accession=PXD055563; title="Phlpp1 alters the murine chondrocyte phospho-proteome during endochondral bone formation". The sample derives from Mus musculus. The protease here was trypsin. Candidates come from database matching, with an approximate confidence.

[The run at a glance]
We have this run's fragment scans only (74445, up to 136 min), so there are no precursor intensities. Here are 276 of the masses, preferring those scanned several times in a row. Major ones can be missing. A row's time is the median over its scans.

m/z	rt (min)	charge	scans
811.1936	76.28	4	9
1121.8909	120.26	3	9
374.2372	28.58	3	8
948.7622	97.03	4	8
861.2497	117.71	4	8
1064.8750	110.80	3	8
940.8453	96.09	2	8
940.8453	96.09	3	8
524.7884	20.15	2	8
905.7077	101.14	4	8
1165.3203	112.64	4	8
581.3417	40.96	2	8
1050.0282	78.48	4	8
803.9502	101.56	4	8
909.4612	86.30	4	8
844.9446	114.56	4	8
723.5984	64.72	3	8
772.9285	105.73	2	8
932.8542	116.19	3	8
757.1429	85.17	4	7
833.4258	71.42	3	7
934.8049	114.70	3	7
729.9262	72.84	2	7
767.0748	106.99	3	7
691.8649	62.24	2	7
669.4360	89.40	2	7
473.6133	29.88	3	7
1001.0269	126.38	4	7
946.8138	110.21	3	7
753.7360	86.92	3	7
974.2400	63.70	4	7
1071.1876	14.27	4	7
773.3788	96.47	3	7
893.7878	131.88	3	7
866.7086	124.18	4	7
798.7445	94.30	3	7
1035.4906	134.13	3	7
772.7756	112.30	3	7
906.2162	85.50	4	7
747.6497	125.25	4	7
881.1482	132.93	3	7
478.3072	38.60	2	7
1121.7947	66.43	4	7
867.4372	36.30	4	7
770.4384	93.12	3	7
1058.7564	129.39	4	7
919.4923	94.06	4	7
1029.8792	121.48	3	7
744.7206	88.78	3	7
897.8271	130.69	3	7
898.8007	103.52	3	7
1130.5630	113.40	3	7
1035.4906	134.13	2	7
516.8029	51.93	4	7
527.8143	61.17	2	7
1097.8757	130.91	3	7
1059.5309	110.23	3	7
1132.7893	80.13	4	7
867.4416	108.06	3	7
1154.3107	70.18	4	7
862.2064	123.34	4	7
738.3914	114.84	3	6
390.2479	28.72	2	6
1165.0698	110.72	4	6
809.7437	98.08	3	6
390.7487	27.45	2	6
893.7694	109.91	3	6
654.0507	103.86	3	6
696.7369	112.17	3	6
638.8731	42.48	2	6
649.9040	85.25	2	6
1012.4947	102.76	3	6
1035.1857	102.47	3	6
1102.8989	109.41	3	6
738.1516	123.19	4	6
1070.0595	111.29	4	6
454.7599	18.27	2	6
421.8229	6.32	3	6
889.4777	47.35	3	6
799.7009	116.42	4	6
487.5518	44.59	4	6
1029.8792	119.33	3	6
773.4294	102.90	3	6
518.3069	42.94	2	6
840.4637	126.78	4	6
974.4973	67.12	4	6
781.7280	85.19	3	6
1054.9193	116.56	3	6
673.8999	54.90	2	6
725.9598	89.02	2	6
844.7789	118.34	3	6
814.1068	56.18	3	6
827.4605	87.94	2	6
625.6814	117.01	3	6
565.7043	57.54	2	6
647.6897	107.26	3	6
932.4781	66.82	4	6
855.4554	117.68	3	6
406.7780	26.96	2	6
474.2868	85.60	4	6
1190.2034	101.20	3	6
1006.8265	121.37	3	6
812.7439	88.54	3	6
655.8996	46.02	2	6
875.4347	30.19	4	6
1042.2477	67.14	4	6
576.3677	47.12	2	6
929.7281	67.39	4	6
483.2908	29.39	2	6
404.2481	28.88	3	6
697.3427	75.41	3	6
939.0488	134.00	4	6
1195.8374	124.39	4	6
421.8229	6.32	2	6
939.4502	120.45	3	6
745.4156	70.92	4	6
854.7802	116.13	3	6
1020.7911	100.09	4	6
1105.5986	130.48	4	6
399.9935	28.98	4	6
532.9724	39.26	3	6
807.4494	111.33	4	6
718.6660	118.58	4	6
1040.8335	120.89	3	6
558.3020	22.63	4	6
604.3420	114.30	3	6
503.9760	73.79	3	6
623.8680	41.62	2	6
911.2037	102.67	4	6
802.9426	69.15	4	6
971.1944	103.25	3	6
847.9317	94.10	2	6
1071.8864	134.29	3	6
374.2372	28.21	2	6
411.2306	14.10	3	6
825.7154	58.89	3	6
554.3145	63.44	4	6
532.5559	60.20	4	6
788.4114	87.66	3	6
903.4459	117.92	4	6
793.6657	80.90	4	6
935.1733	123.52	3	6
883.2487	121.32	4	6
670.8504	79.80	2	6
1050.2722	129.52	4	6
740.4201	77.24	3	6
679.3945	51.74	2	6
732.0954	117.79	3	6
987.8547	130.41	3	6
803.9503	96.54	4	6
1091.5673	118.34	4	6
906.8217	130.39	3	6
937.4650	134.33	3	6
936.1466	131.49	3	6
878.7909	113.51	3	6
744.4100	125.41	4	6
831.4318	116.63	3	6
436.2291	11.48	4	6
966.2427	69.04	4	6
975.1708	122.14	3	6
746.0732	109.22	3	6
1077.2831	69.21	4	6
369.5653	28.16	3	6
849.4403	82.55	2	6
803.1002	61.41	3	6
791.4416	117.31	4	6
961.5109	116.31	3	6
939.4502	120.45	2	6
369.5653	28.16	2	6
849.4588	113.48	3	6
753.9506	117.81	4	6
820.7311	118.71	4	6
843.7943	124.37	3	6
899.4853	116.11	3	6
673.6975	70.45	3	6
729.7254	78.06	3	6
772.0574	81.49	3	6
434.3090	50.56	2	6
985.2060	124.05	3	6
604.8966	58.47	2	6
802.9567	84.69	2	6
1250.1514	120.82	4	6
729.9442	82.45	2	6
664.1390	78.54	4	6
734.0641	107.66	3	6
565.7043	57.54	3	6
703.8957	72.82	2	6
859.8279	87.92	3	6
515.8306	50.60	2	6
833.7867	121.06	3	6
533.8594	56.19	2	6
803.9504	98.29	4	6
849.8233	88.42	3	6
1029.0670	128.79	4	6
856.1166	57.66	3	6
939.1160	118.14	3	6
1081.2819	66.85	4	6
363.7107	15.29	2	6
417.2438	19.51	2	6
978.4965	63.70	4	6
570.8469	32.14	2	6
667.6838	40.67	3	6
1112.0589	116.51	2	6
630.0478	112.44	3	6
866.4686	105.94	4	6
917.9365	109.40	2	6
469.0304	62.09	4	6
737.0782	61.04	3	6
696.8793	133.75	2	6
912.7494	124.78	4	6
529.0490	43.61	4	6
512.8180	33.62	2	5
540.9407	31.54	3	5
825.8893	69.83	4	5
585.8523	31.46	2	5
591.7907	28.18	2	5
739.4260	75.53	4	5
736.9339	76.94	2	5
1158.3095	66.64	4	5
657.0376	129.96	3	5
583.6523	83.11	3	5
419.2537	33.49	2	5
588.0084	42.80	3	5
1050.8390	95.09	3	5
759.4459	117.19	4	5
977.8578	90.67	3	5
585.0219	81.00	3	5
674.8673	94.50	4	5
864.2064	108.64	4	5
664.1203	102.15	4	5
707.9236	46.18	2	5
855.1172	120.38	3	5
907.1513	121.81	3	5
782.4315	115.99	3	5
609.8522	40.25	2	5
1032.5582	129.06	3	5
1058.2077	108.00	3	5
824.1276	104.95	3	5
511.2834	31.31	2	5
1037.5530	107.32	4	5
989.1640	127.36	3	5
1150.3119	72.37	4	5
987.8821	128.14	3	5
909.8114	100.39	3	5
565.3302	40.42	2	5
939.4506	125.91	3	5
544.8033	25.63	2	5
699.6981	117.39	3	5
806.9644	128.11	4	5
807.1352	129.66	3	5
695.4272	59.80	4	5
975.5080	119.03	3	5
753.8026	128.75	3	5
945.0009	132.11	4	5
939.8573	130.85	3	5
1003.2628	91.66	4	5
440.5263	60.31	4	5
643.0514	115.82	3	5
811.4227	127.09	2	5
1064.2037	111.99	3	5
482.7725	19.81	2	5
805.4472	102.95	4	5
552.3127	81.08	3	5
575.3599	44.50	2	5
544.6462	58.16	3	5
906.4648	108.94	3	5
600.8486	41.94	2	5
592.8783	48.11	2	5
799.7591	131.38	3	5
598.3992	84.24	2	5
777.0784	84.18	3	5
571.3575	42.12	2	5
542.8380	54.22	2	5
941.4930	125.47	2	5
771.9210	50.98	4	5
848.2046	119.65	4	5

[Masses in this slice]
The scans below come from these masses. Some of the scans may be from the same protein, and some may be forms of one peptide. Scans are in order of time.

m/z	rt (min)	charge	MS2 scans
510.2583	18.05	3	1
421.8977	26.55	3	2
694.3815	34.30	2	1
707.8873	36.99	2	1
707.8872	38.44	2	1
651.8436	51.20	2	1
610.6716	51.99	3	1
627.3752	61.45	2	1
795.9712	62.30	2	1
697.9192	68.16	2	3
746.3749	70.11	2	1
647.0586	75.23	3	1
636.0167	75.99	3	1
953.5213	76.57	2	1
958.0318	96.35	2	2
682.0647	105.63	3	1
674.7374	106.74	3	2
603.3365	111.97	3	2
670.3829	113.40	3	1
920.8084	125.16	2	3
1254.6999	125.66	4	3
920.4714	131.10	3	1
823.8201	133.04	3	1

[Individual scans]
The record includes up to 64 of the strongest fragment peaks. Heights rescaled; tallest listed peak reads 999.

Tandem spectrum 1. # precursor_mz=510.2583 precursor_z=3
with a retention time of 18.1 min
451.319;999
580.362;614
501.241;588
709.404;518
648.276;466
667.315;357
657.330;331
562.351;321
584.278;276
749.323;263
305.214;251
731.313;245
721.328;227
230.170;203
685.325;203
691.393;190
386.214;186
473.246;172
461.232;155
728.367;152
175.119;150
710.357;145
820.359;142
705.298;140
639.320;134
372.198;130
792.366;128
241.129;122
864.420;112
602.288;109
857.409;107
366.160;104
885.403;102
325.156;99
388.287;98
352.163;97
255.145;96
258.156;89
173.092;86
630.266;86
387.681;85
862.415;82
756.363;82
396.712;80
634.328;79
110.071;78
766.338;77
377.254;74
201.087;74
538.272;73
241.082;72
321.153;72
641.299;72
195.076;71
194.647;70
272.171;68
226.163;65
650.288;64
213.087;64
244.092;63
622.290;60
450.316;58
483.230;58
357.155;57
Assigned peaks: y1 +K[+304.2071] at 451.32 | y1 2+ at 226.16 | y2 +E at 580.36 | y3 +E at 709.40 | b2 +TR at 258.16 | b3 +N at 372.20 | b4 +E at 501.24 | b5 +M[+15.9949] at 648.28 | b6 +T at 749.32 | b7 +A at 820.36 | y2-H2O at 562.35 | y3-H2O at 691.39 | b2-NH3 at 241.13 | b4-H2O at 483.23 | b5-CH4SO at 584.28 | b5-H2O at 630.27 | b6-CH4SO at 685.33 | b6-H2O at 731.31 | b6-H2O 2+ at 366.16 | b7-CH4SO at 756.36 | b8-CH4SO at 885.40 | a4 at 473.25 | a6 at 721.33 | a7 at 792.37 | int TA at 173.09 | int AE at 201.09 | int NE at 244.09 | tag ion at 305.21
Best hit: TRNEM[+15.9949]TAEEK[+304.2071] (99%)
From: FACT complex subunit SPT16 (Supt16h, Q920B9)

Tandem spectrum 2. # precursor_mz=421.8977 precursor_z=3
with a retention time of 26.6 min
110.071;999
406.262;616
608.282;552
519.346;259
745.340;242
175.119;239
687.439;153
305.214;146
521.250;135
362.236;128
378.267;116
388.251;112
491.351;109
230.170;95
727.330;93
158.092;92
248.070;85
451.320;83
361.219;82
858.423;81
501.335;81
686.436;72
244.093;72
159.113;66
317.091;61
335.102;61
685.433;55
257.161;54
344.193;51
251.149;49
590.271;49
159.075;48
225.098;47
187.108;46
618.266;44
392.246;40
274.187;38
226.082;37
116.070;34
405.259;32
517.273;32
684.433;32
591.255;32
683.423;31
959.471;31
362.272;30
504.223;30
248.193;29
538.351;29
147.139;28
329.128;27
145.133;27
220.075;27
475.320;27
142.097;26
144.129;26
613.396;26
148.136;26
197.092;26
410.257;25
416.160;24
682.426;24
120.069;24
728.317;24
Assigned peaks: y1 +R at 175.12 | y2 +V at 274.19 | y3 +S at 361.22 | y4 +C[+57.0215] at 521.25 | y5 +S at 608.28 | y6 +H at 745.34 | y7 +L at 858.42 | b1 +[+304.2071]-T at 406.26 | b2 +L at 519.35 | y1-NH3 at 158.09 | y2-NH3 at 257.16 | y3-NH3 at 344.19 | y4-NH3 at 504.22 | y5-H2O at 590.27 | y5-NH3 at 591.26 | y6-H2O at 727.33 | y6-NH3 at 728.32 | b2-H2O at 501.34 | a1 at 378.27 | a2 at 491.35 | int SV-CO at 159.11 | int SV at 187.11 | int SC[+57.0215]-CO at 220.08 | int HS at 225.10 | int SC[+57.0215] at 248.07 | int LH at 251.15 | int SC[+57.0215]S-H2O at 317.09 | int SC[+57.0215]S at 335.10 | Imm-H at 110.07 | tag ion at 305.21
Best hit: [+304.2071]-TLHSC[+57.0215]SVR (99%)
From: Coatomer subunit beta (Copb1, Q9JIF7)

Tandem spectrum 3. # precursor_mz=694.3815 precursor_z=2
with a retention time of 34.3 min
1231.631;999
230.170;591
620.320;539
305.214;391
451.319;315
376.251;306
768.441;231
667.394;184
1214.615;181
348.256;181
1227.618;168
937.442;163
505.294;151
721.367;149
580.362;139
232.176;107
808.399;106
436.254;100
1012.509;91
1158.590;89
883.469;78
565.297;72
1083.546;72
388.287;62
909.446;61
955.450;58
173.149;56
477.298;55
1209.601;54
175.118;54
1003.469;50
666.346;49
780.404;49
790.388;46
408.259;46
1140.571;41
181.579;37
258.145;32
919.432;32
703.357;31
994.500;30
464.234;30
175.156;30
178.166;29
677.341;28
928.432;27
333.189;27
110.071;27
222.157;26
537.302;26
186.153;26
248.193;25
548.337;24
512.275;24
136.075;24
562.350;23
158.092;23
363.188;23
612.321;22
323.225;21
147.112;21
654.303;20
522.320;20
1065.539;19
Assigned peaks: y1 +K[+304.2071] at 451.32 | y2 +E at 580.36 | y3 +S at 667.39 | y4 +T at 768.44 | y5 +D at 883.47 | y6 +E at 1012.51 | b1 +[+304.2071]-A at 376.25 | b2 +E at 505.29 | b3 +D at 620.32 | b4 +T at 721.37 | b5 +S at 808.40 | b6 +E at 937.44 | y2-H2O at 562.35 | y6-H2O at 994.50 | b4-H2O at 703.36 | b5-H2O at 790.39 | b6-H2O at 919.43 | a1 at 348.26 | a2 at 477.30 | a5 at 780.40 | a6 at 909.45 | tag ion at 305.21
Best hit: [+304.2071]-AEDTSEK[+304.2071] (99%)
From: Nuclear pore complex protein Nup50 (Nup50, Q9JIH2)

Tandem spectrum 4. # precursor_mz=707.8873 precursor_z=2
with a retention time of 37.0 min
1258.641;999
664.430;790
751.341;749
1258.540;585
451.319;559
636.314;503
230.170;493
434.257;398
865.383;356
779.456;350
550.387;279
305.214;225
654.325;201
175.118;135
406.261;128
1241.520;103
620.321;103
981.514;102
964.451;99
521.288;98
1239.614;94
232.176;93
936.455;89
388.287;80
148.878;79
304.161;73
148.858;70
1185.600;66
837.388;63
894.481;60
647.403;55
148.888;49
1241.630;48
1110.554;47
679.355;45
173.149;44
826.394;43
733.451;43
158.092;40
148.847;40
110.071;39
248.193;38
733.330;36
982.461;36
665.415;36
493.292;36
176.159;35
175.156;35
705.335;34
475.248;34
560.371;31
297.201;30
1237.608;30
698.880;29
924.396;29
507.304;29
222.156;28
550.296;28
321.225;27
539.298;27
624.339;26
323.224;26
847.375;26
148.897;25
Assigned peaks: y1 +K[+304.2071] at 451.32 | y2 +V at 550.39 | y3 +N at 664.43 | y4 +N[+0.9840] at 779.46 | y5 +D at 894.48 | y6 +S at 981.51 | b1 +[+304.2071]-E at 434.26 | b2 +S at 521.29 | b3 +D at 636.31 | b4 +N[+0.9840] at 751.34 | b5 +N at 865.38 | b6 +V at 964.45 | y3-NH3 at 647.40 | b4-H2O at 733.33 | b5-H2O at 847.38 | a1 at 406.26 | a2 at 493.29 | a5 at 837.39 | a6 at 936.46 | parent-H2O 2+ at 698.88 | tag ion at 305.21
Best hit: [+304.2071]-ESDN[+0.9840]NVK[+304.2071] (99%)
From: Coatomer subunit beta (Copb1, Q9JIF7)

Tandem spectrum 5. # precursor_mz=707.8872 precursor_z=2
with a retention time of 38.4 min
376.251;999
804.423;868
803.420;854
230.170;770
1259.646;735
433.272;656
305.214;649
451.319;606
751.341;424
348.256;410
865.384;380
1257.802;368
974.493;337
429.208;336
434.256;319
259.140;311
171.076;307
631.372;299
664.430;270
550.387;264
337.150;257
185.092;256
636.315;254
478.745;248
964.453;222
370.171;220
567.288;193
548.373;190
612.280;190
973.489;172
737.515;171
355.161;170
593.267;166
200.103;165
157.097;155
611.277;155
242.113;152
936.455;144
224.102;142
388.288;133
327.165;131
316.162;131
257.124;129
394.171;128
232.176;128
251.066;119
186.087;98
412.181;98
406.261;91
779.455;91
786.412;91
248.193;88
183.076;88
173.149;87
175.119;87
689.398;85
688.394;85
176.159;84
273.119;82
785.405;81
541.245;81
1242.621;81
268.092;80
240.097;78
Same precursor as scan 4. Shared peaks include scan 4's b3, b4, b5, b6, y1, y2, y3 and y4.
Assigned peaks: y1 +K[+304.2071] at 451.32 | y2 +V at 550.39 | y3 +N at 664.43 | y4 +N[+0.9840] at 779.46 | b1 +[+304.2071]-E at 434.26 | b3 +SD at 636.32 | b4 +N[+0.9840] at 751.34 | b5 +N at 865.38 | b6 +V at 964.45 | a1 at 406.26 | a6 at 936.46 | tag ion at 305.21
Best hit: [+304.2071]-ESDN[+0.9840]NVK[+304.2071] (98%)
From: Coatomer subunit beta (Copb1, Q9JIF7)

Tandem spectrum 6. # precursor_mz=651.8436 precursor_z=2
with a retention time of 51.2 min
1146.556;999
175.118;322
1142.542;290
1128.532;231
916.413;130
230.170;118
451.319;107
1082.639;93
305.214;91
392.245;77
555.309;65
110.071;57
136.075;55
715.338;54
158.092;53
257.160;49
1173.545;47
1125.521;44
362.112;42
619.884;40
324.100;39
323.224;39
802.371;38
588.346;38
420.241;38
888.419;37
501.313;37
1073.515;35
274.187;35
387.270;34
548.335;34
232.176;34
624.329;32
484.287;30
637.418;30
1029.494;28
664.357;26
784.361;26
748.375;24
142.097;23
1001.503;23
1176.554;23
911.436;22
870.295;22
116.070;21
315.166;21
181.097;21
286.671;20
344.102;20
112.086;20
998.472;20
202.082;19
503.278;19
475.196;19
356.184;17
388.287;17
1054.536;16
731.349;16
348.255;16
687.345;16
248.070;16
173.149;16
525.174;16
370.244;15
Assigned peaks: y1 +R at 175.12 | y2 +V at 274.19 | y3 +L at 387.27 | y4 +N at 501.31 | y5 +S at 588.35 | y6 +C[+57.0215] at 748.38 | y7 +Y at 911.44 | b1 +[+304.2071]-S at 392.25 | b2 +Y at 555.31 | b3 +C[+57.0215] at 715.34 | b4 +S at 802.37 | b5 +N at 916.41 | b6 +L at 1029.49 | y1-NH3 at 158.09 | y2-NH3 at 257.16 | y3-NH3 at 370.24 | y4-NH3 at 484.29 | y6-NH3 at 731.35 | b4-H2O at 784.36 | a3 at 687.35 | a5 at 888.42 | a6 at 1001.50 | int SNL at 315.17 | int C[+57.0215]SN-H2O at 344.10 | int C[+57.0215]SN at 362.11 | int C[+57.0215]SNL at 475.20 | int YC[+57.0215]SN at 525.17 | Imm-R-NH3 at 112.09 | Imm-Y at 136.08 | tag ion at 305.21
Best hit: [+304.2071]-SYC[+57.0215]SNLVR (99%)
From: FACT complex subunit SPT16 (Supt16h, Q920B9)

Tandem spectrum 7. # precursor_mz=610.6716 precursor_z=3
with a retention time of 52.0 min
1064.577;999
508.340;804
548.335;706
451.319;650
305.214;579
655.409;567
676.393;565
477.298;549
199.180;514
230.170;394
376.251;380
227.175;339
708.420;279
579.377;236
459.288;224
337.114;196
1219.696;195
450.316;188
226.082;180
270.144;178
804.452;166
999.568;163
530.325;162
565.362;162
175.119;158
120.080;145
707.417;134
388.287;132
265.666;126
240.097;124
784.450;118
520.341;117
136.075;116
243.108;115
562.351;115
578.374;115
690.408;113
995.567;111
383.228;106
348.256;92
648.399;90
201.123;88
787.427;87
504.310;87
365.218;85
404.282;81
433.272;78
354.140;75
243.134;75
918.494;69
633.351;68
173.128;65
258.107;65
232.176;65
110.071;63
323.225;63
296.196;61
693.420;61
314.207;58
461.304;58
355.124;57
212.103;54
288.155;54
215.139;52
Assigned peaks: y1 +K[+304.2071] at 451.32 | y2 +G at 508.34 | y3 +F at 655.41 | y4 +E at 784.45 | b1 +[+304.2071]-A at 376.25 | b2 +T at 477.30 | b3 +A at 548.34 | b4 +Q at 676.39 | b5 +Q at 804.45 | b6 +N at 918.49 | b2-H2O at 459.29 | b3-H2O at 530.33 | b5-NH3 at 787.43 | a1 at 348.26 | a3 at 520.34 | a4 at 648.40 | int QE-H2O at 240.10 | int QN at 243.11 | int QE at 258.11 | Imm-F at 120.08 | tag ion at 305.21
Best hit: [+304.2071]-ATAQQNQEFGK[+304.2071] (99%)
From: 182 kDa tankyrase-1-binding protein (Tnks1bp1, P58871)

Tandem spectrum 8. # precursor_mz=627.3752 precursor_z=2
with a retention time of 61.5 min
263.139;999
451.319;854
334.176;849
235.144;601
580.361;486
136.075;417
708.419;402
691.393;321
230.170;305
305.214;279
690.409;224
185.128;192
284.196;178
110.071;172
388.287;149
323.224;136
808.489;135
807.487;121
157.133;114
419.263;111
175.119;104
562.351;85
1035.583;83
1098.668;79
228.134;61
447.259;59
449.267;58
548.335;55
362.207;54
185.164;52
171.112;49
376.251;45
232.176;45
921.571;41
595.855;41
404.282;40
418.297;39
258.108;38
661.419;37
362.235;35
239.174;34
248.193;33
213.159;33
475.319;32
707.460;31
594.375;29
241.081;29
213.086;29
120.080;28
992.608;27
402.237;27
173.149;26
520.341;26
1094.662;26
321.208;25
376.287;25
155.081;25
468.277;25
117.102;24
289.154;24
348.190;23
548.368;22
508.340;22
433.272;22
Assigned peaks: y1 +K[+304.2071] at 451.32 | y2 +E at 580.36 | y3 +Q at 708.42 | y4 +V at 807.49 | b2 +YV at 263.14 | b3 +A at 334.18 | b4 +L at 447.26 | y2-H2O at 562.35 | y3-H2O at 690.41 | y3-NH3 at 691.39 | a2 at 235.14 | a4 at 419.26 | int AL-CO at 157.13 | int VA at 171.11 | int AL at 185.13 | int LV-CO at 185.16 | int LV at 213.16 | int VQ at 228.13 | int QE at 258.11 | int VAL at 284.20 | Imm-Y at 136.08 | tag ion at 305.21
Best hit: YVALVQEK[+304.2071] (98%)
From: Coatomer subunit beta (Copb1, Q9JIF7) (or a close relative)

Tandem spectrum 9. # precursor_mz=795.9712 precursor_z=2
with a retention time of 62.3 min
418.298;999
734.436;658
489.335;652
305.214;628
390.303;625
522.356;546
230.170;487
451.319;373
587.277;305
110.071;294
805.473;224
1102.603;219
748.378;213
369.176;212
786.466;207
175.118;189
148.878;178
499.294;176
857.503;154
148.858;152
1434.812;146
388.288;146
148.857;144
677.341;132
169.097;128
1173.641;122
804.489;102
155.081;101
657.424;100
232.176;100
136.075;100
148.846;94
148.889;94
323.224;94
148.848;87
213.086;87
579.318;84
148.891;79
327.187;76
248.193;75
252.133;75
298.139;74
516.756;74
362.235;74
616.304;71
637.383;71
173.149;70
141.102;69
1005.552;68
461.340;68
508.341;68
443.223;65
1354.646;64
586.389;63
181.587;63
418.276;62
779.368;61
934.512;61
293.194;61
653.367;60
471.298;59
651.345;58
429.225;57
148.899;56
Assigned peaks: y1 +K[+304.2071] at 451.32 | y2 +A at 522.36 | y3 +D at 637.38 | y4 +P at 734.44 | y5 +A at 805.47 | y6 +E at 934.51 | y7 +A at 1005.55 | y8 +P at 1102.60 | y9 +A at 1173.64 | b1 +[+304.2071]-I at 418.30 | b2 +A at 489.34 | b3 +P at 586.39 | b4 +A at 657.42 | b5 +E at 786.47 | b6 +A at 857.50 | a1 at 390.30 | a2 at 461.34 | int AP-CO at 141.10 | int AP at 169.10 | int PD at 213.09 | int PAE at 298.14 | int APAE at 369.18 | tag ion at 305.21
Best hit: [+304.2071]-IAPAEAPDAK[+304.2071] (99%)
From: Insulin-like growth factor 2 mRNA-binding protein 3 (Igf2bp3, Q9CPN8)

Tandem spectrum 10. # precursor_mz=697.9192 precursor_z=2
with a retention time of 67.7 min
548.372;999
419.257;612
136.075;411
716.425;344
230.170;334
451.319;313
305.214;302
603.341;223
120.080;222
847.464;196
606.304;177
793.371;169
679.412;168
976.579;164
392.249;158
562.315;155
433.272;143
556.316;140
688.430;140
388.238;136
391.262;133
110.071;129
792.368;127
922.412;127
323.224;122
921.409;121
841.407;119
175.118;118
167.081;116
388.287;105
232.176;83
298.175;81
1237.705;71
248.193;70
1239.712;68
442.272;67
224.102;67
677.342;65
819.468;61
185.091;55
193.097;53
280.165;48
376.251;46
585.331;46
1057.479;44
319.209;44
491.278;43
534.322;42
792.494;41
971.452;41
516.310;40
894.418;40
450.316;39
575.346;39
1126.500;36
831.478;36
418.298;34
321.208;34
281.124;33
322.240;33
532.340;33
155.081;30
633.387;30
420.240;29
Assigned peaks: y1 +K[+304.2071] at 451.32 | y2 +P at 548.37 | y3 +M at 679.41 | y4 +L at 792.49 | y6 +PS at 976.58 | b1 +[+304.2071]-N at 419.26 | b2 +P at 516.31 | b3 +S at 603.34 | b4 +L at 716.43 | b5 +M at 847.46 | y4-NH3 2+ at 388.24 | b3-H2O at 585.33 | a1 at 391.26 | a3 at 575.35 | a4 at 688.43 | a5 at 819.47 | int PS-H2O at 167.08 | int PS at 185.09 | int PSL-H2O at 280.17 | int PSL at 298.18 | tag ion at 305.21
Best hit: [+304.2071]-NPSLMPK[+304.2071] (99%)
From: FACT complex subunit SPT16 (Supt16h, Q920B9)

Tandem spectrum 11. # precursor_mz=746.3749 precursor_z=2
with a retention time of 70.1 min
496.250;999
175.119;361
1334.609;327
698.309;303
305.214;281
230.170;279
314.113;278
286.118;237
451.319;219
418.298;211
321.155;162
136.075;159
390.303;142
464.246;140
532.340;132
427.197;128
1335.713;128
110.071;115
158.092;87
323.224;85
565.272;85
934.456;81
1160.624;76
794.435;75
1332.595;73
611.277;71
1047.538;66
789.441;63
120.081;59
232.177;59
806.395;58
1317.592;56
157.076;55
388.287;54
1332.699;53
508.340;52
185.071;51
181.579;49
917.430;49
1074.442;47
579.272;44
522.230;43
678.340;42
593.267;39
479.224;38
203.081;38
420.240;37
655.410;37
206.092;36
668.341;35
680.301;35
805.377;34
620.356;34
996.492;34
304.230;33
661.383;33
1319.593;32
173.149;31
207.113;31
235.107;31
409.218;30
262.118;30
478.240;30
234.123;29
Assigned peaks: y1 +R at 175.12 | y3 +AY at 409.22 | y4 +S at 496.25 | y5 +N[+0.9840] at 611.28 | y6 +S at 698.31 | y9 +NFD at 1074.44 | b1 +[+304.2071]-I at 418.30 | b2 +N at 532.34 | b4 +FD at 794.44 | b6 +SN[+0.9840] at 996.49 | y1-NH3 at 158.09 | y2-NH3 at 321.16 | y4-H2O at 478.24 | y4-NH3 at 479.22 | y5-H2O at 593.27 | y6-H2O at 680.30 | a1 at 390.30 | int AY-CO at 207.11 | int NF-CO at 234.12 | int AY at 235.11 | int NF at 262.12 | Imm-F at 120.08 | Imm-Y at 136.08 | tag ion at 305.21
Best hit: [+304.2071]-INFDSN[+0.9840]SAYR (99%)
From: Succinate--CoA ligase [ADP-forming] subunit beta, mitochondrial (Sucla2, Q9Z2I9)

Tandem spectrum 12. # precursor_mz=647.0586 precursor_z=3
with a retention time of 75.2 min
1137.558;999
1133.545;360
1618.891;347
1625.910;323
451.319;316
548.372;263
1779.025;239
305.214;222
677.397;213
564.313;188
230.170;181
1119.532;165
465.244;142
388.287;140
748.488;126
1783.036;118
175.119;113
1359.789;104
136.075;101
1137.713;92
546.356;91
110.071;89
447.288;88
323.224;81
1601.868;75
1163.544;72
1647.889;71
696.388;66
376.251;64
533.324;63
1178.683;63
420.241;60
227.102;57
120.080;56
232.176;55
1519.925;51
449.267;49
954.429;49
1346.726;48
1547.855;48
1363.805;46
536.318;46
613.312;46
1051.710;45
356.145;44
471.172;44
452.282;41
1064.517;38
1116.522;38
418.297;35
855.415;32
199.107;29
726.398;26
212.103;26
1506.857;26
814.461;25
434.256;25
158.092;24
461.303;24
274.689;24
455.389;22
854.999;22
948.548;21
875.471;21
Assigned peaks: y1 +K[+304.2071] at 451.32 | y10 at 1519.93 | b1 +[+304.2071]-D at 420.24 | b2 +L at 533.32 | b3 +Y at 696.39 | b5-NH3 at 948.55 | Imm-Y at 136.08 | tag ion at 305.21
Best hit: [+304.2071]-DLYIRPNIAQK[+304.2071] (90%)
From: FACT complex subunit SPT16 (Supt16h, Q920B9)

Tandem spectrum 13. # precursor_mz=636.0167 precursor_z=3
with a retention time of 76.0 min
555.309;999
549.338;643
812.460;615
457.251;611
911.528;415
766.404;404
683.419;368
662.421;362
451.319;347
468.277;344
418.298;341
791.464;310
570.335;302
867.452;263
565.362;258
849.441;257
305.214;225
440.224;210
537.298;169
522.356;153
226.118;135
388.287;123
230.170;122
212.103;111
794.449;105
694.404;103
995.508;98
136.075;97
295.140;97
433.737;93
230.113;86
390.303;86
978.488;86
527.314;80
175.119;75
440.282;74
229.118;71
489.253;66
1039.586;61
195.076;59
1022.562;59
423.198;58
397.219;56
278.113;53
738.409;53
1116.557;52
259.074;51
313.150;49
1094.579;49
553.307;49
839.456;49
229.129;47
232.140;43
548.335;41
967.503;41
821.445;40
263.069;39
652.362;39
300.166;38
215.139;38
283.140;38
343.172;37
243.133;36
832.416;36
Assigned peaks: y1 +R at 175.12 | y2 +G at 232.14 | y4 +PQ at 457.25 | y4 2+ at 229.13 | y5 +L at 570.34 | y6 +I at 683.42 | y7 +E at 812.46 | y8 +V at 911.53 | y9 +Q at 1039.59 | b1 +[+304.2071]-Y at 468.28 | b2 +S at 555.31 | b3 +P at 652.36 | b4 +N at 766.40 | b5 +T at 867.45 | b6 +Q at 995.51 | b7 +V at 1094.58 | y3-NH3 at 343.17 | y4-NH3 at 440.22 | y5-NH3 at 553.31 | y7-H2O at 794.45 | y9-NH3 at 1022.56 | b2-H2O at 537.30 | b5-H2O at 849.44 | b6-NH3 at 978.49 | a1 at 440.28 | a2 at 527.31 | a4 at 738.41 | a5 at 839.46 | int PN at 212.10 | int EI-CO at 215.14 | int PQ at 226.12 | int VE at 229.12 | int TQ at 230.11 | int EI at 243.13 | int PQG at 283.14 | int PNT-H2O at 295.14 | int PNT at 313.15 | Imm-Y at 136.08 | tag ion at 305.21
Best hit: [+304.2071]-YSPNTQVEILPQGR (99%)
From: Macrophage-capping protein (Capg, Q99LB4)
Probably mixed in: [+304.2071]-LMIEM[+15.9949]DGTENK[+304.2071], 3+, precursor 635.67. Ions: y1 at 451.32 | b2 at 549.34 | y2 at 565.36 | b3 at 662.42 | y3 at 694.40 | b4 at 791.46 | y6 at 967.50

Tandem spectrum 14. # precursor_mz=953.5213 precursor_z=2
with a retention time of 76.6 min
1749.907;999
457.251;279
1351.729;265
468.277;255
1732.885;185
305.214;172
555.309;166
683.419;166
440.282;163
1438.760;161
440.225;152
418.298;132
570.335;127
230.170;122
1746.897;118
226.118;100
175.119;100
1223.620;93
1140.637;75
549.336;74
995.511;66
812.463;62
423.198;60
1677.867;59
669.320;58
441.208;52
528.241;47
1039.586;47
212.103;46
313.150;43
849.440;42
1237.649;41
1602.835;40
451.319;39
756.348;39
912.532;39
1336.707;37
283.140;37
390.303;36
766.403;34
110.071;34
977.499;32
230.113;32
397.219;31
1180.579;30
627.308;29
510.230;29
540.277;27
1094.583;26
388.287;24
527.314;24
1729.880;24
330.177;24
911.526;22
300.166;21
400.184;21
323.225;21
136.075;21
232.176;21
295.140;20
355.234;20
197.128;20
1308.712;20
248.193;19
Same neutral mass as scan 13, in a different charge state. Shared peaks include that scan's b7, y1, y4, y5, y6, y7, y8 and y9.
Assigned peaks: y1 +R at 175.12 | y4 +PQG at 457.25 | y5 +L at 570.34 | y6 +I at 683.42 | y7 +E at 812.46 | y8 +V at 911.53 | y9 +Q at 1039.59 | y10 +T at 1140.64 | y12 +PN at 1351.73 | y13 +S at 1438.76 | b1 +[+304.2071]-Y at 468.28 | b2 +S at 555.31 | b4 +PN at 766.40 | b6 +TQ at 995.51 | b7 +V at 1094.58 | b8 +E at 1223.62 | b9 +I at 1336.71 | y4-NH3 at 440.23 | y11-NH3 at 1237.65 | b5-H2O at 849.44 | b6-H2O at 977.50 | a1 at 440.28 | a2 at 527.31 | a9 at 1308.71 | int PN at 212.10 | int PQ at 226.12 | int TQ at 230.11 | int PQG at 283.14 | int PNT-H2O at 295.14 | int PNT at 313.15 | int SPNT at 400.18 | int PNTQ at 441.21 | int PNTQV at 540.28 | int PNTQVE at 669.32 | Imm-Y at 136.08 | tag ion at 305.21
Best hit: [+304.2071]-YSPNTQVEILPQGR (99%)
From: Macrophage-capping protein (Capg, Q99LB4)

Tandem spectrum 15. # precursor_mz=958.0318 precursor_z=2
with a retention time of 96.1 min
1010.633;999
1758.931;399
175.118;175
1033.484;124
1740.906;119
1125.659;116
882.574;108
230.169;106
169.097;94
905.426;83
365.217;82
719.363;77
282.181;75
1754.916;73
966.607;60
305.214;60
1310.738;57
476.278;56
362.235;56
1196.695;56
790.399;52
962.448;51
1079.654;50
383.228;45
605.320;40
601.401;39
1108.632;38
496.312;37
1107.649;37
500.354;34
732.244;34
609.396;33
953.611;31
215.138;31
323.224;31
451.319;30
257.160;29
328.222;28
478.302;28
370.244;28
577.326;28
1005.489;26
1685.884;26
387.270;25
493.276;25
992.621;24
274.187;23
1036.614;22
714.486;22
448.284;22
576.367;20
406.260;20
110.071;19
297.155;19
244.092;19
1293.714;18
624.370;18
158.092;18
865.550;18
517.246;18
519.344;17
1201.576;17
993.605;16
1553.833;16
Assigned peaks: y1 +R at 175.12 | y2 +V at 274.19 | y3 +L at 387.27 | y4 +L at 500.35 | y5 +T at 601.40 | y6 +I at 714.49 | y8 +PA at 882.57 | y9 +A at 953.61 | y10 +G at 1010.63 | y11 +N[+0.9840] at 1125.66 | y12 +A at 1196.70 | y13 +N at 1310.74 | y15 +NE at 1553.83 | b1 +[+304.2071]-G at 362.24 | b2 +N at 476.28 | b3 +E at 605.32 | b4 +N at 719.36 | b5 +A at 790.40 | b6 +N[+0.9840] at 905.43 | b7 +G at 962.45 | b8 +A at 1033.48 | b10 +PA at 1201.58 | y1-NH3 at 158.09 | y2-NH3 at 257.16 | y3-NH3 at 370.24 | y8-NH3 at 865.55 | y10-H2O at 992.62 | y10-NH3 at 993.61 | y11-H2O at 1107.65 | y11-NH3 at 1108.63 | y13-NH3 at 1293.71 | a2 at 448.28 | a3 at 577.33 | a8 at 1005.49 | int AP at 169.10 | int IT at 215.14 | int NE at 244.09 | int PAI at 282.18 | int GAPA at 297.16 | int ITL at 328.22 | int PAIT at 383.23 | int PAITL at 496.31 | int PAITLL at 609.40 | tag ion at 305.21
Best hit: [+304.2071]-GNENAN[+0.9840]GAPAITLLVR (99%)
From: FACT complex subunit SPT16 (Supt16h, Q920B9)

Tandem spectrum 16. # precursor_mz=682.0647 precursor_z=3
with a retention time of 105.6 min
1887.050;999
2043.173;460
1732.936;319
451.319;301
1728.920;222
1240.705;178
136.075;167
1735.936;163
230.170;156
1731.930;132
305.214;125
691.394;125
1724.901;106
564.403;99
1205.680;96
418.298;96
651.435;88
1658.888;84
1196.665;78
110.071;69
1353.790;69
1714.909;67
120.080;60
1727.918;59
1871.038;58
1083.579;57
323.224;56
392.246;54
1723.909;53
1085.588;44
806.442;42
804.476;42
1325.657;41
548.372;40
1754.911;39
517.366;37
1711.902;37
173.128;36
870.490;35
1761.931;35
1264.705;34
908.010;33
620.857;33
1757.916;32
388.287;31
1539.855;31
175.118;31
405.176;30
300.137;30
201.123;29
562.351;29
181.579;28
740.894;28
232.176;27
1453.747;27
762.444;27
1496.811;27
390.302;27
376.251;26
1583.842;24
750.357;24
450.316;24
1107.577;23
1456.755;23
Assigned peaks: y1 +K[+304.2071] at 451.32 | y2 +I at 564.40 | y8 at 1240.71 | y8 2+ at 620.86 | y9 +I at 1353.79 | y11 +GE at 1539.86 | b1 +[+304.2071]-S at 392.25 | b3 +LG at 562.35 | b4 +E at 691.39 | b5 +I at 804.48 | b9 at 1264.71 | tag ion at 305.21
Best hit: [+304.2071]-SLGEIPIVESEIK[+304.2071] with a sodium ion in place of a proton (+21.982 Da); the site is not settled (90%)
From: Coatomer subunit beta (Copb1, Q9JIF7)

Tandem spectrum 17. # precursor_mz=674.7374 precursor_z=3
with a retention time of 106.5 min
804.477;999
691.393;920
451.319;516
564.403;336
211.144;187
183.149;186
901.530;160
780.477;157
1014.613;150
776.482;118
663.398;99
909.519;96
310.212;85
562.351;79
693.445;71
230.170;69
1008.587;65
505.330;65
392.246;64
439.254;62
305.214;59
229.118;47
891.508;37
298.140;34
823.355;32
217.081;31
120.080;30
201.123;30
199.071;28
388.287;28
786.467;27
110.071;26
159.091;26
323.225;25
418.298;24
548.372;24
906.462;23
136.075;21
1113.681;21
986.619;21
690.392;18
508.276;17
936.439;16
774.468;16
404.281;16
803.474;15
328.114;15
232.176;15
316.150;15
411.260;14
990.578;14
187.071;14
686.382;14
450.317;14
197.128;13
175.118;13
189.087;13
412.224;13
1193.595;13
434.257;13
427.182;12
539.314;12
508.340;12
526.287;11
Relative to scan 16, this peptide measures about 21.98 Da lighter. Shared peaks include scan 16's b1, b3, b4, b5, y1 and y2.
Assigned peaks: y1 +K[+304.2071] at 451.32 | y2 +I at 564.40 | y3 +E at 693.45 | y4 +S at 780.48 | y5 +E at 909.52 | y6 +V at 1008.59 | b1 +[+304.2071]-S at 392.25 | b2 +L at 505.33 | b3 +G at 562.35 | b4 +E at 691.39 | b5 +I at 804.48 | b6 +P at 901.53 | b7 +I at 1014.61 | b8 +V at 1113.68 | y5-H2O at 891.51 | y6-H2O at 990.58 | b5-H2O at 786.47 | a4 at 663.40 | a5 at 776.48 | a7 at 986.62 | int IP-CO at 183.15 | int GE at 187.07 | int ES-CO at 189.09 | int ES-H2O at 199.07 | int VE-CO at 201.12 | int IP at 211.14 | int ES at 217.08 | int VE at 229.12 | int VES-H2O at 298.14 | int PIV at 310.21 | int VES at 316.15 | int PIVE at 439.25 | int PIVES at 526.29 | tag ion at 305.21
Best hit: [+304.2071]-SLGEIPIVESEIK[+304.2071] (99%)
From: Coatomer subunit beta (Copb1, Q9JIF7)

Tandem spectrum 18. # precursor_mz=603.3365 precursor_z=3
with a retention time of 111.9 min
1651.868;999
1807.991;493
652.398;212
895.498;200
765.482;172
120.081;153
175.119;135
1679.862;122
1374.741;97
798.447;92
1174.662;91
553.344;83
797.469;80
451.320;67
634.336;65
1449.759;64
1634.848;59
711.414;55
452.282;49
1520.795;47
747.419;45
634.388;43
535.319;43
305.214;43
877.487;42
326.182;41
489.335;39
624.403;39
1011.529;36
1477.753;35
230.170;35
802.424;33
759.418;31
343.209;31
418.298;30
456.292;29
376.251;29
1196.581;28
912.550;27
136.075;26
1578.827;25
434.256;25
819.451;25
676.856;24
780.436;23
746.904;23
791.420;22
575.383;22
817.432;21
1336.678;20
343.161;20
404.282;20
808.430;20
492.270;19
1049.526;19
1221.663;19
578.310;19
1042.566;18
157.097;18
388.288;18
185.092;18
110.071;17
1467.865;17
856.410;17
Assigned peaks: y1 +R at 175.12 | y4 +PAI at 456.29 | y7 +PLM at 797.47 | y10 +LLE[+21.9819] at 1174.66 | y12 +AE at 1374.74 | b1 +[+304.2071]-E at 434.26 | b3 +AE at 634.34 | b4 +L at 747.42 | b6 +LE[+21.9819] at 1011.53 | b8 +PL at 1221.66 | b10 +MP at 1449.76 | b11 +A at 1520.80 | y7-NH3 at 780.44 | parent at 1807.99 | tag ion at 305.21
Best hit: [+304.2071]-EAELLEPLMPAIR with a sodium ion in place of a proton (+21.982 Da) (unlocalised) (90%)
From: Coatomer subunit beta (Copb1, Q9JIF7)

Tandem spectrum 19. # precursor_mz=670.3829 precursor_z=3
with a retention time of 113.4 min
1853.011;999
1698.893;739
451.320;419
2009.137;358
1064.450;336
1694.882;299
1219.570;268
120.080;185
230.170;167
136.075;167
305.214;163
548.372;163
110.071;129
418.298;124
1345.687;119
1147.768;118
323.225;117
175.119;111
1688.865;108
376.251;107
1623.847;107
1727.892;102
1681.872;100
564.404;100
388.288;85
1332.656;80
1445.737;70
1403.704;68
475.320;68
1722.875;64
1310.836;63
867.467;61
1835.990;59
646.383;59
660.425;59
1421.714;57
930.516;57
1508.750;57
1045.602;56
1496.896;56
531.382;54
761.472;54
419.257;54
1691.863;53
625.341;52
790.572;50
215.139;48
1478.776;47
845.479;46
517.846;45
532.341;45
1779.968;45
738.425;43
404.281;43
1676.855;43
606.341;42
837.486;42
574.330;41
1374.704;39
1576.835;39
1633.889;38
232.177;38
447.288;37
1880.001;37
Assigned peaks: y1 +K[+304.2071] at 451.32 | y2 +I at 564.40 | y4 +LI at 790.57 | y11 at 1633.89 | b1 +[+304.2071]-A at 376.25 | b2 +A at 447.29 | b4 +AQ at 646.38 | b8 at 1219.57 | b9 +L at 1332.66 | b10 +I at 1445.74 | parent at 2009.14 | Imm-Y at 136.08 | tag ion at 305.21
Best hit: [+304.2071]-AAAQC[+57.0215]YIDLIIK[+304.2071] and a sodium ion in place of a proton (+21.982 Da), position not fixed by the fragments (90%)
From: Coatomer subunit beta (Copb1, Q9JIF7)

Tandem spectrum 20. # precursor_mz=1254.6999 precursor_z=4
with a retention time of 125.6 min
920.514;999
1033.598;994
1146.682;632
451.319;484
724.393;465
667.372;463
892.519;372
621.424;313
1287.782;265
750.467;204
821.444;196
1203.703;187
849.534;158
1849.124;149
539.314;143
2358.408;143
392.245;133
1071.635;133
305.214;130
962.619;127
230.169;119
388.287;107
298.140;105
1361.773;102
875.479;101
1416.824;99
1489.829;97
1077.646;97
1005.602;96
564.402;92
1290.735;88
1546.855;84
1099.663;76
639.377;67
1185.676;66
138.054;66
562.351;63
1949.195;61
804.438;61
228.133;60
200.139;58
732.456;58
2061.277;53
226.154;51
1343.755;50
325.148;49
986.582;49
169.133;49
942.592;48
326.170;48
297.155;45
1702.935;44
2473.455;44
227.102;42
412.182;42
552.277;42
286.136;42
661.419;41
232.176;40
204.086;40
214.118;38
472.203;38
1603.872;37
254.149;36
Assigned peaks: y1 +K[+304.2071] at 451.32 | y2 +I at 564.40 | y3 +G at 621.42 | y4 +E at 750.47 | y5 +V at 849.53 | y6 +I at 962.62 | y7 +D at 1077.65 | y9 +PI at 1287.78 | y10 +E at 1416.82 | y11 +K[+304.2071] at 1849.12 | y13 +IV at 2061.28 | y16 +PEA at 2358.41 | b1 +[+304.2071]-S at 392.25 | b2 +F at 539.31 | b3 +Q at 667.37 | b4 +G at 724.39 | b5 +P at 821.44 | b6 +V at 920.51 | b7 +L at 1033.60 | b8 +I at 1146.68 | b9 +G at 1203.70 | b10 +S at 1290.74 | b11 +A at 1361.77 | b12 +Q at 1489.83 | b13 +G at 1546.86 | b14 +G at 1603.87 | b15 +V at 1702.94 | y4-H2O at 732.46 | b11-H2O at 1343.76 | a3 at 639.38 | a6 at 892.52 | a7 at 1005.60 | int NI-CO at 200.14 | int VN at 214.12 | int PE at 227.10 | int NI at 228.13 | int GPV at 254.15 | int PEA at 298.14 | int PID at 326.17 | int AENP at 412.18 | int NIED at 472.20 | int K[+304.2071]E at 562.35 | int VK[+304.2071]E at 661.42 | int PEAIVK[+304.2071] at 942.59 | tag ion at 305.21
Best hit: [+304.2071]-SFQGPVLIGSAQGGVNIEDVAAENPEAIVK[+304.2071]EPIDIVEGIK[+304.2071] (99%)
From: Succinate--CoA ligase [ADP-forming] subunit beta, mitochondrial (Sucla2, Q9Z2I9)

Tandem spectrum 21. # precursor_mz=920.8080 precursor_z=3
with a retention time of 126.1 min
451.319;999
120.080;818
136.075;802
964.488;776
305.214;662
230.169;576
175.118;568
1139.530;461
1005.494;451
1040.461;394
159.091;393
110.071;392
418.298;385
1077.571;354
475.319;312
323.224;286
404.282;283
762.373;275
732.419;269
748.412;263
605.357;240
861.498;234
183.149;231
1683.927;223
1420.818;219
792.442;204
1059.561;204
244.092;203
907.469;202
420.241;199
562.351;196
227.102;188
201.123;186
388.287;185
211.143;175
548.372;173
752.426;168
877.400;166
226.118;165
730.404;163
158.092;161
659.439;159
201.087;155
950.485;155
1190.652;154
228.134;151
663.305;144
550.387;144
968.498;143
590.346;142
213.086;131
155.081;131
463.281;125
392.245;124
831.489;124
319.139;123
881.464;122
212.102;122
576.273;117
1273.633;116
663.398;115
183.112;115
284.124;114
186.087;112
Assigned peaks: y1 +R at 175.12 | y6 at 576.27 | y7 +S at 663.31 | y8 +V at 762.37 | y9 +D at 877.40 | y10 +Y at 1040.46 | y11 +V at 1139.53 | b1 +[+304.2071]-V at 404.28 | b2 +A at 475.32 | b3 +S at 562.35 | b4 +T at 663.40 | b5 +E at 792.44 | b6 +N[+0.9840] at 907.47 | b7 +G at 964.49 | b8 +I at 1077.57 | b9 +I at 1190.65 | y1-NH3 at 158.09 | b8-H2O at 1059.56 | int FGN at 319.14 | Imm-F at 120.08 | Imm-Y at 136.08 | tag ion at 305.21
Best hit: [+304.2071]-VASTEN[+0.9840]GIIFGNIVYDVSGAASDR (99%)
From: Coatomer subunit beta (Copb1, Q9JIF7)

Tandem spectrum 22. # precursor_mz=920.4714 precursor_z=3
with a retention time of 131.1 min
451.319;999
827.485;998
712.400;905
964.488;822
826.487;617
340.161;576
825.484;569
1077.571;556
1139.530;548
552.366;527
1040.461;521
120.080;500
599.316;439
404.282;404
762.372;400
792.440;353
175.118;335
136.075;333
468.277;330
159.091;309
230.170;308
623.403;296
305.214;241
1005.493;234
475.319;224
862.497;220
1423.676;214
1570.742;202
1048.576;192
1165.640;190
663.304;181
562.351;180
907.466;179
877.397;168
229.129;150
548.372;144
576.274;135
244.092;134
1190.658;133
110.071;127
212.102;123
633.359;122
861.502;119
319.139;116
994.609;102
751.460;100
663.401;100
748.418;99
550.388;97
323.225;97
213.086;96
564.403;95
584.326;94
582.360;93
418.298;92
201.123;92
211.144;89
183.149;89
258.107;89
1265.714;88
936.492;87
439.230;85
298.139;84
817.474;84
Compared with scan 21, this peptide measures about 1.01 Da lighter. The peaks in common include that scan's b5, y1, y6, y7, y8, y9, y10 and y11.
Assigned peaks: y1 +R at 175.12 | y6 at 576.27 | y7 +S at 663.30 | y8 +V at 762.37 | y9 +D at 877.40 | y10 +Y at 1040.46 | y11 +V at 1139.53 | y14 +GNI at 1423.68 | y15 +F at 1570.74 | b1 +[+304.2071]-V at 404.28 | b2 +A at 475.32 | b3 +S at 562.35 | b4 +T at 663.40 | b5 +E at 792.44 | int FGN at 319.14 | Imm-F at 120.08 | Imm-Y at 136.08 | tag ion at 305.21
Best hit: [+304.2071]-VASTENGIIFGNIVYDVSGAASDR (90%)
From: Coatomer subunit beta (Copb1, Q9JIF7)

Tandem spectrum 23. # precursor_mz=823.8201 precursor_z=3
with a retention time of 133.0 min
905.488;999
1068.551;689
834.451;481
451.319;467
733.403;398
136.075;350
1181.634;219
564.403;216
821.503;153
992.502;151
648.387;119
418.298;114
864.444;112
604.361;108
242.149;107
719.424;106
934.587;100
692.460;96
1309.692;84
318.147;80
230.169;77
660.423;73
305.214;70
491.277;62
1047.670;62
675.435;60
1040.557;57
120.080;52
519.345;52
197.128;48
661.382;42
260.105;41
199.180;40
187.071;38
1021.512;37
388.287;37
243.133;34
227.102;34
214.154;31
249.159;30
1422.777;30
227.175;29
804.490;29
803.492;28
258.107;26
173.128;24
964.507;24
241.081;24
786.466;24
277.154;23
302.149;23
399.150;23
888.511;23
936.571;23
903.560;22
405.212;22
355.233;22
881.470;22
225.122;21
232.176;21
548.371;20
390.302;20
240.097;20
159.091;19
Assigned peaks: y1 +K[+304.2071] at 451.32 | y2 +L at 564.40 | y3 +Q at 692.46 | y4 +E at 821.50 | y5 +I at 934.59 | y6 +L at 1047.67 | b1 +[+304.2071]-L at 418.30 | b2 +T at 519.35 | b3 +E at 648.39 | b4 +A at 719.42 | b5 +D at 834.45 | b6 +A at 905.49 | b7 +Y at 1068.55 | b8 +L at 1181.63 | b9 +Q at 1309.69 | b10 +I at 1422.78 | y3-NH3 at 675.44 | y4-H2O at 803.49 | a1 at 390.30 | a7 at 1040.56 | int AD at 187.07 | int IL-CO at 199.18 | int LQ-CO at 214.15 | int IE-H2O at 225.12 | int IL at 227.18 | int EQ-H2O at 240.10 | int LQ at 242.15 | int IE at 243.13 | int YL-CO at 249.16 | int EQ at 258.11 | int YL at 277.15 | int LQI at 355.23 | int YLQ at 405.21 | Imm-Y at 136.08 | tag ion at 305.21 | y4-H2O isotope at 804.49
Best hit: [+304.2071]-LTEADAYLQILIEQLK[+304.2071] (99%)
From: Oxysterol-binding protein-related protein 9 (Osbpl9, A2A8Z1)

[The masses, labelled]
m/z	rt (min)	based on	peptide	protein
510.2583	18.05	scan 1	TRNEM[+15.9949]TAEEK[+304.2071]	Supt16h
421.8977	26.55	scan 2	[+304.2071]-TLHSC[+57.0215]SVR	Copb1
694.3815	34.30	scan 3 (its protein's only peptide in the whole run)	[+304.2071]-AEDTSEK[+304.2071]	Nup50 (rests on one peptide)
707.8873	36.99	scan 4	[+304.2071]-ESDN[+0.9840]NVK[+304.2071]	Copb1
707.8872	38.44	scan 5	[+304.2071]-ESDN[+0.9840]NVK[+304.2071]	Copb1
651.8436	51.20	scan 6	[+304.2071]-SYC[+57.0215]SNLVR	Supt16h
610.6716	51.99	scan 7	[+304.2071]-ATAQQNQEFGK[+304.2071]	Tnks1bp1
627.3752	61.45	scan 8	YVALVQEK[+304.2071]	Copb1 (or a close relative)
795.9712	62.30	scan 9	[+304.2071]-IAPAEAPDAK[+304.2071]	Igf2bp3
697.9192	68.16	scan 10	[+304.2071]-NPSLMPK[+304.2071]	Supt16h
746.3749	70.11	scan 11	[+304.2071]-INFDSN[+0.9840]SAYR	Sucla2
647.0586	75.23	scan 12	[+304.2071]-DLYIRPNIAQK[+304.2071]	Supt16h
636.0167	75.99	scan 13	[+304.2071]-YSPNTQVEILPQGR	Capg
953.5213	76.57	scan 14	[+304.2071]-YSPNTQVEILPQGR	Capg
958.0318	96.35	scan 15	[+304.2071]-GNENAN[+0.9840]GAPAITLLVR	Supt16h
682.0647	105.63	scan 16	[+304.2071]-SLGEIPIVESEIK[+304.2071] + a sodium ion in place of a proton (+21.982 Da) (site open)	Copb1
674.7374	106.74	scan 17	[+304.2071]-SLGEIPIVESEIK[+304.2071]	Copb1
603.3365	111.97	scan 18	[+304.2071]-EAELLEPLMPAIR with a sodium ion in place of a proton (+21.982 Da); the site is not settled	Copb1
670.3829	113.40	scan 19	[+304.2071]-AAAQC[+57.0215]YIDLIIK[+304.2071] with a sodium ion in place of a proton (+21.982 Da) (unlocalised)	Copb1
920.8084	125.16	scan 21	[+304.2071]-VASTEN[+0.9840]GIIFGNIVYDVSGAASDR	Copb1
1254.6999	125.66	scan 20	[+304.2071]-SFQGPVLIGSAQGGVNIEDVAAENPEAIVK[+304.2071]EPIDIVEGIK[+304.2071]	Sucla2
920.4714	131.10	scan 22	[+304.2071]-VASTENGIIFGNIVYDVSGAASDR	Copb1
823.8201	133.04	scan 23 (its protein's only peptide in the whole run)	[+304.2071]-LTEADAYLQILIEQLK[+304.2071]	Osbpl9 (rests on one peptide)

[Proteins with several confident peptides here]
- Scans 1, 6, 10, 12 and 15: 5 peptides of FACT complex subunit SPT16 (Supt16h, Q920B9). These scans cover residues 93-108, 281-288, 464-473, 514-520 and 664-674 of its 1047 residues.
- Scans 2, 4, 5, 8, 16, 17, 18, 19, 21 and 22: 7 peptides of Coatomer subunit beta (Copb1, Q9JIF7). These scans cover residues 129-141, 280-298, 386-393, 482-494, 568-575 and 791-814 of its 953 residues. 1 of the peptides could also come from a close relative.
- Scans 11 and 20: 2 peptides of Succinate--CoA ligase [ADP-forming] subunit beta, mitochondrial (Sucla2, Q9Z2I9). These scans cover residues 176-215 and 275-284 of its 463 residues.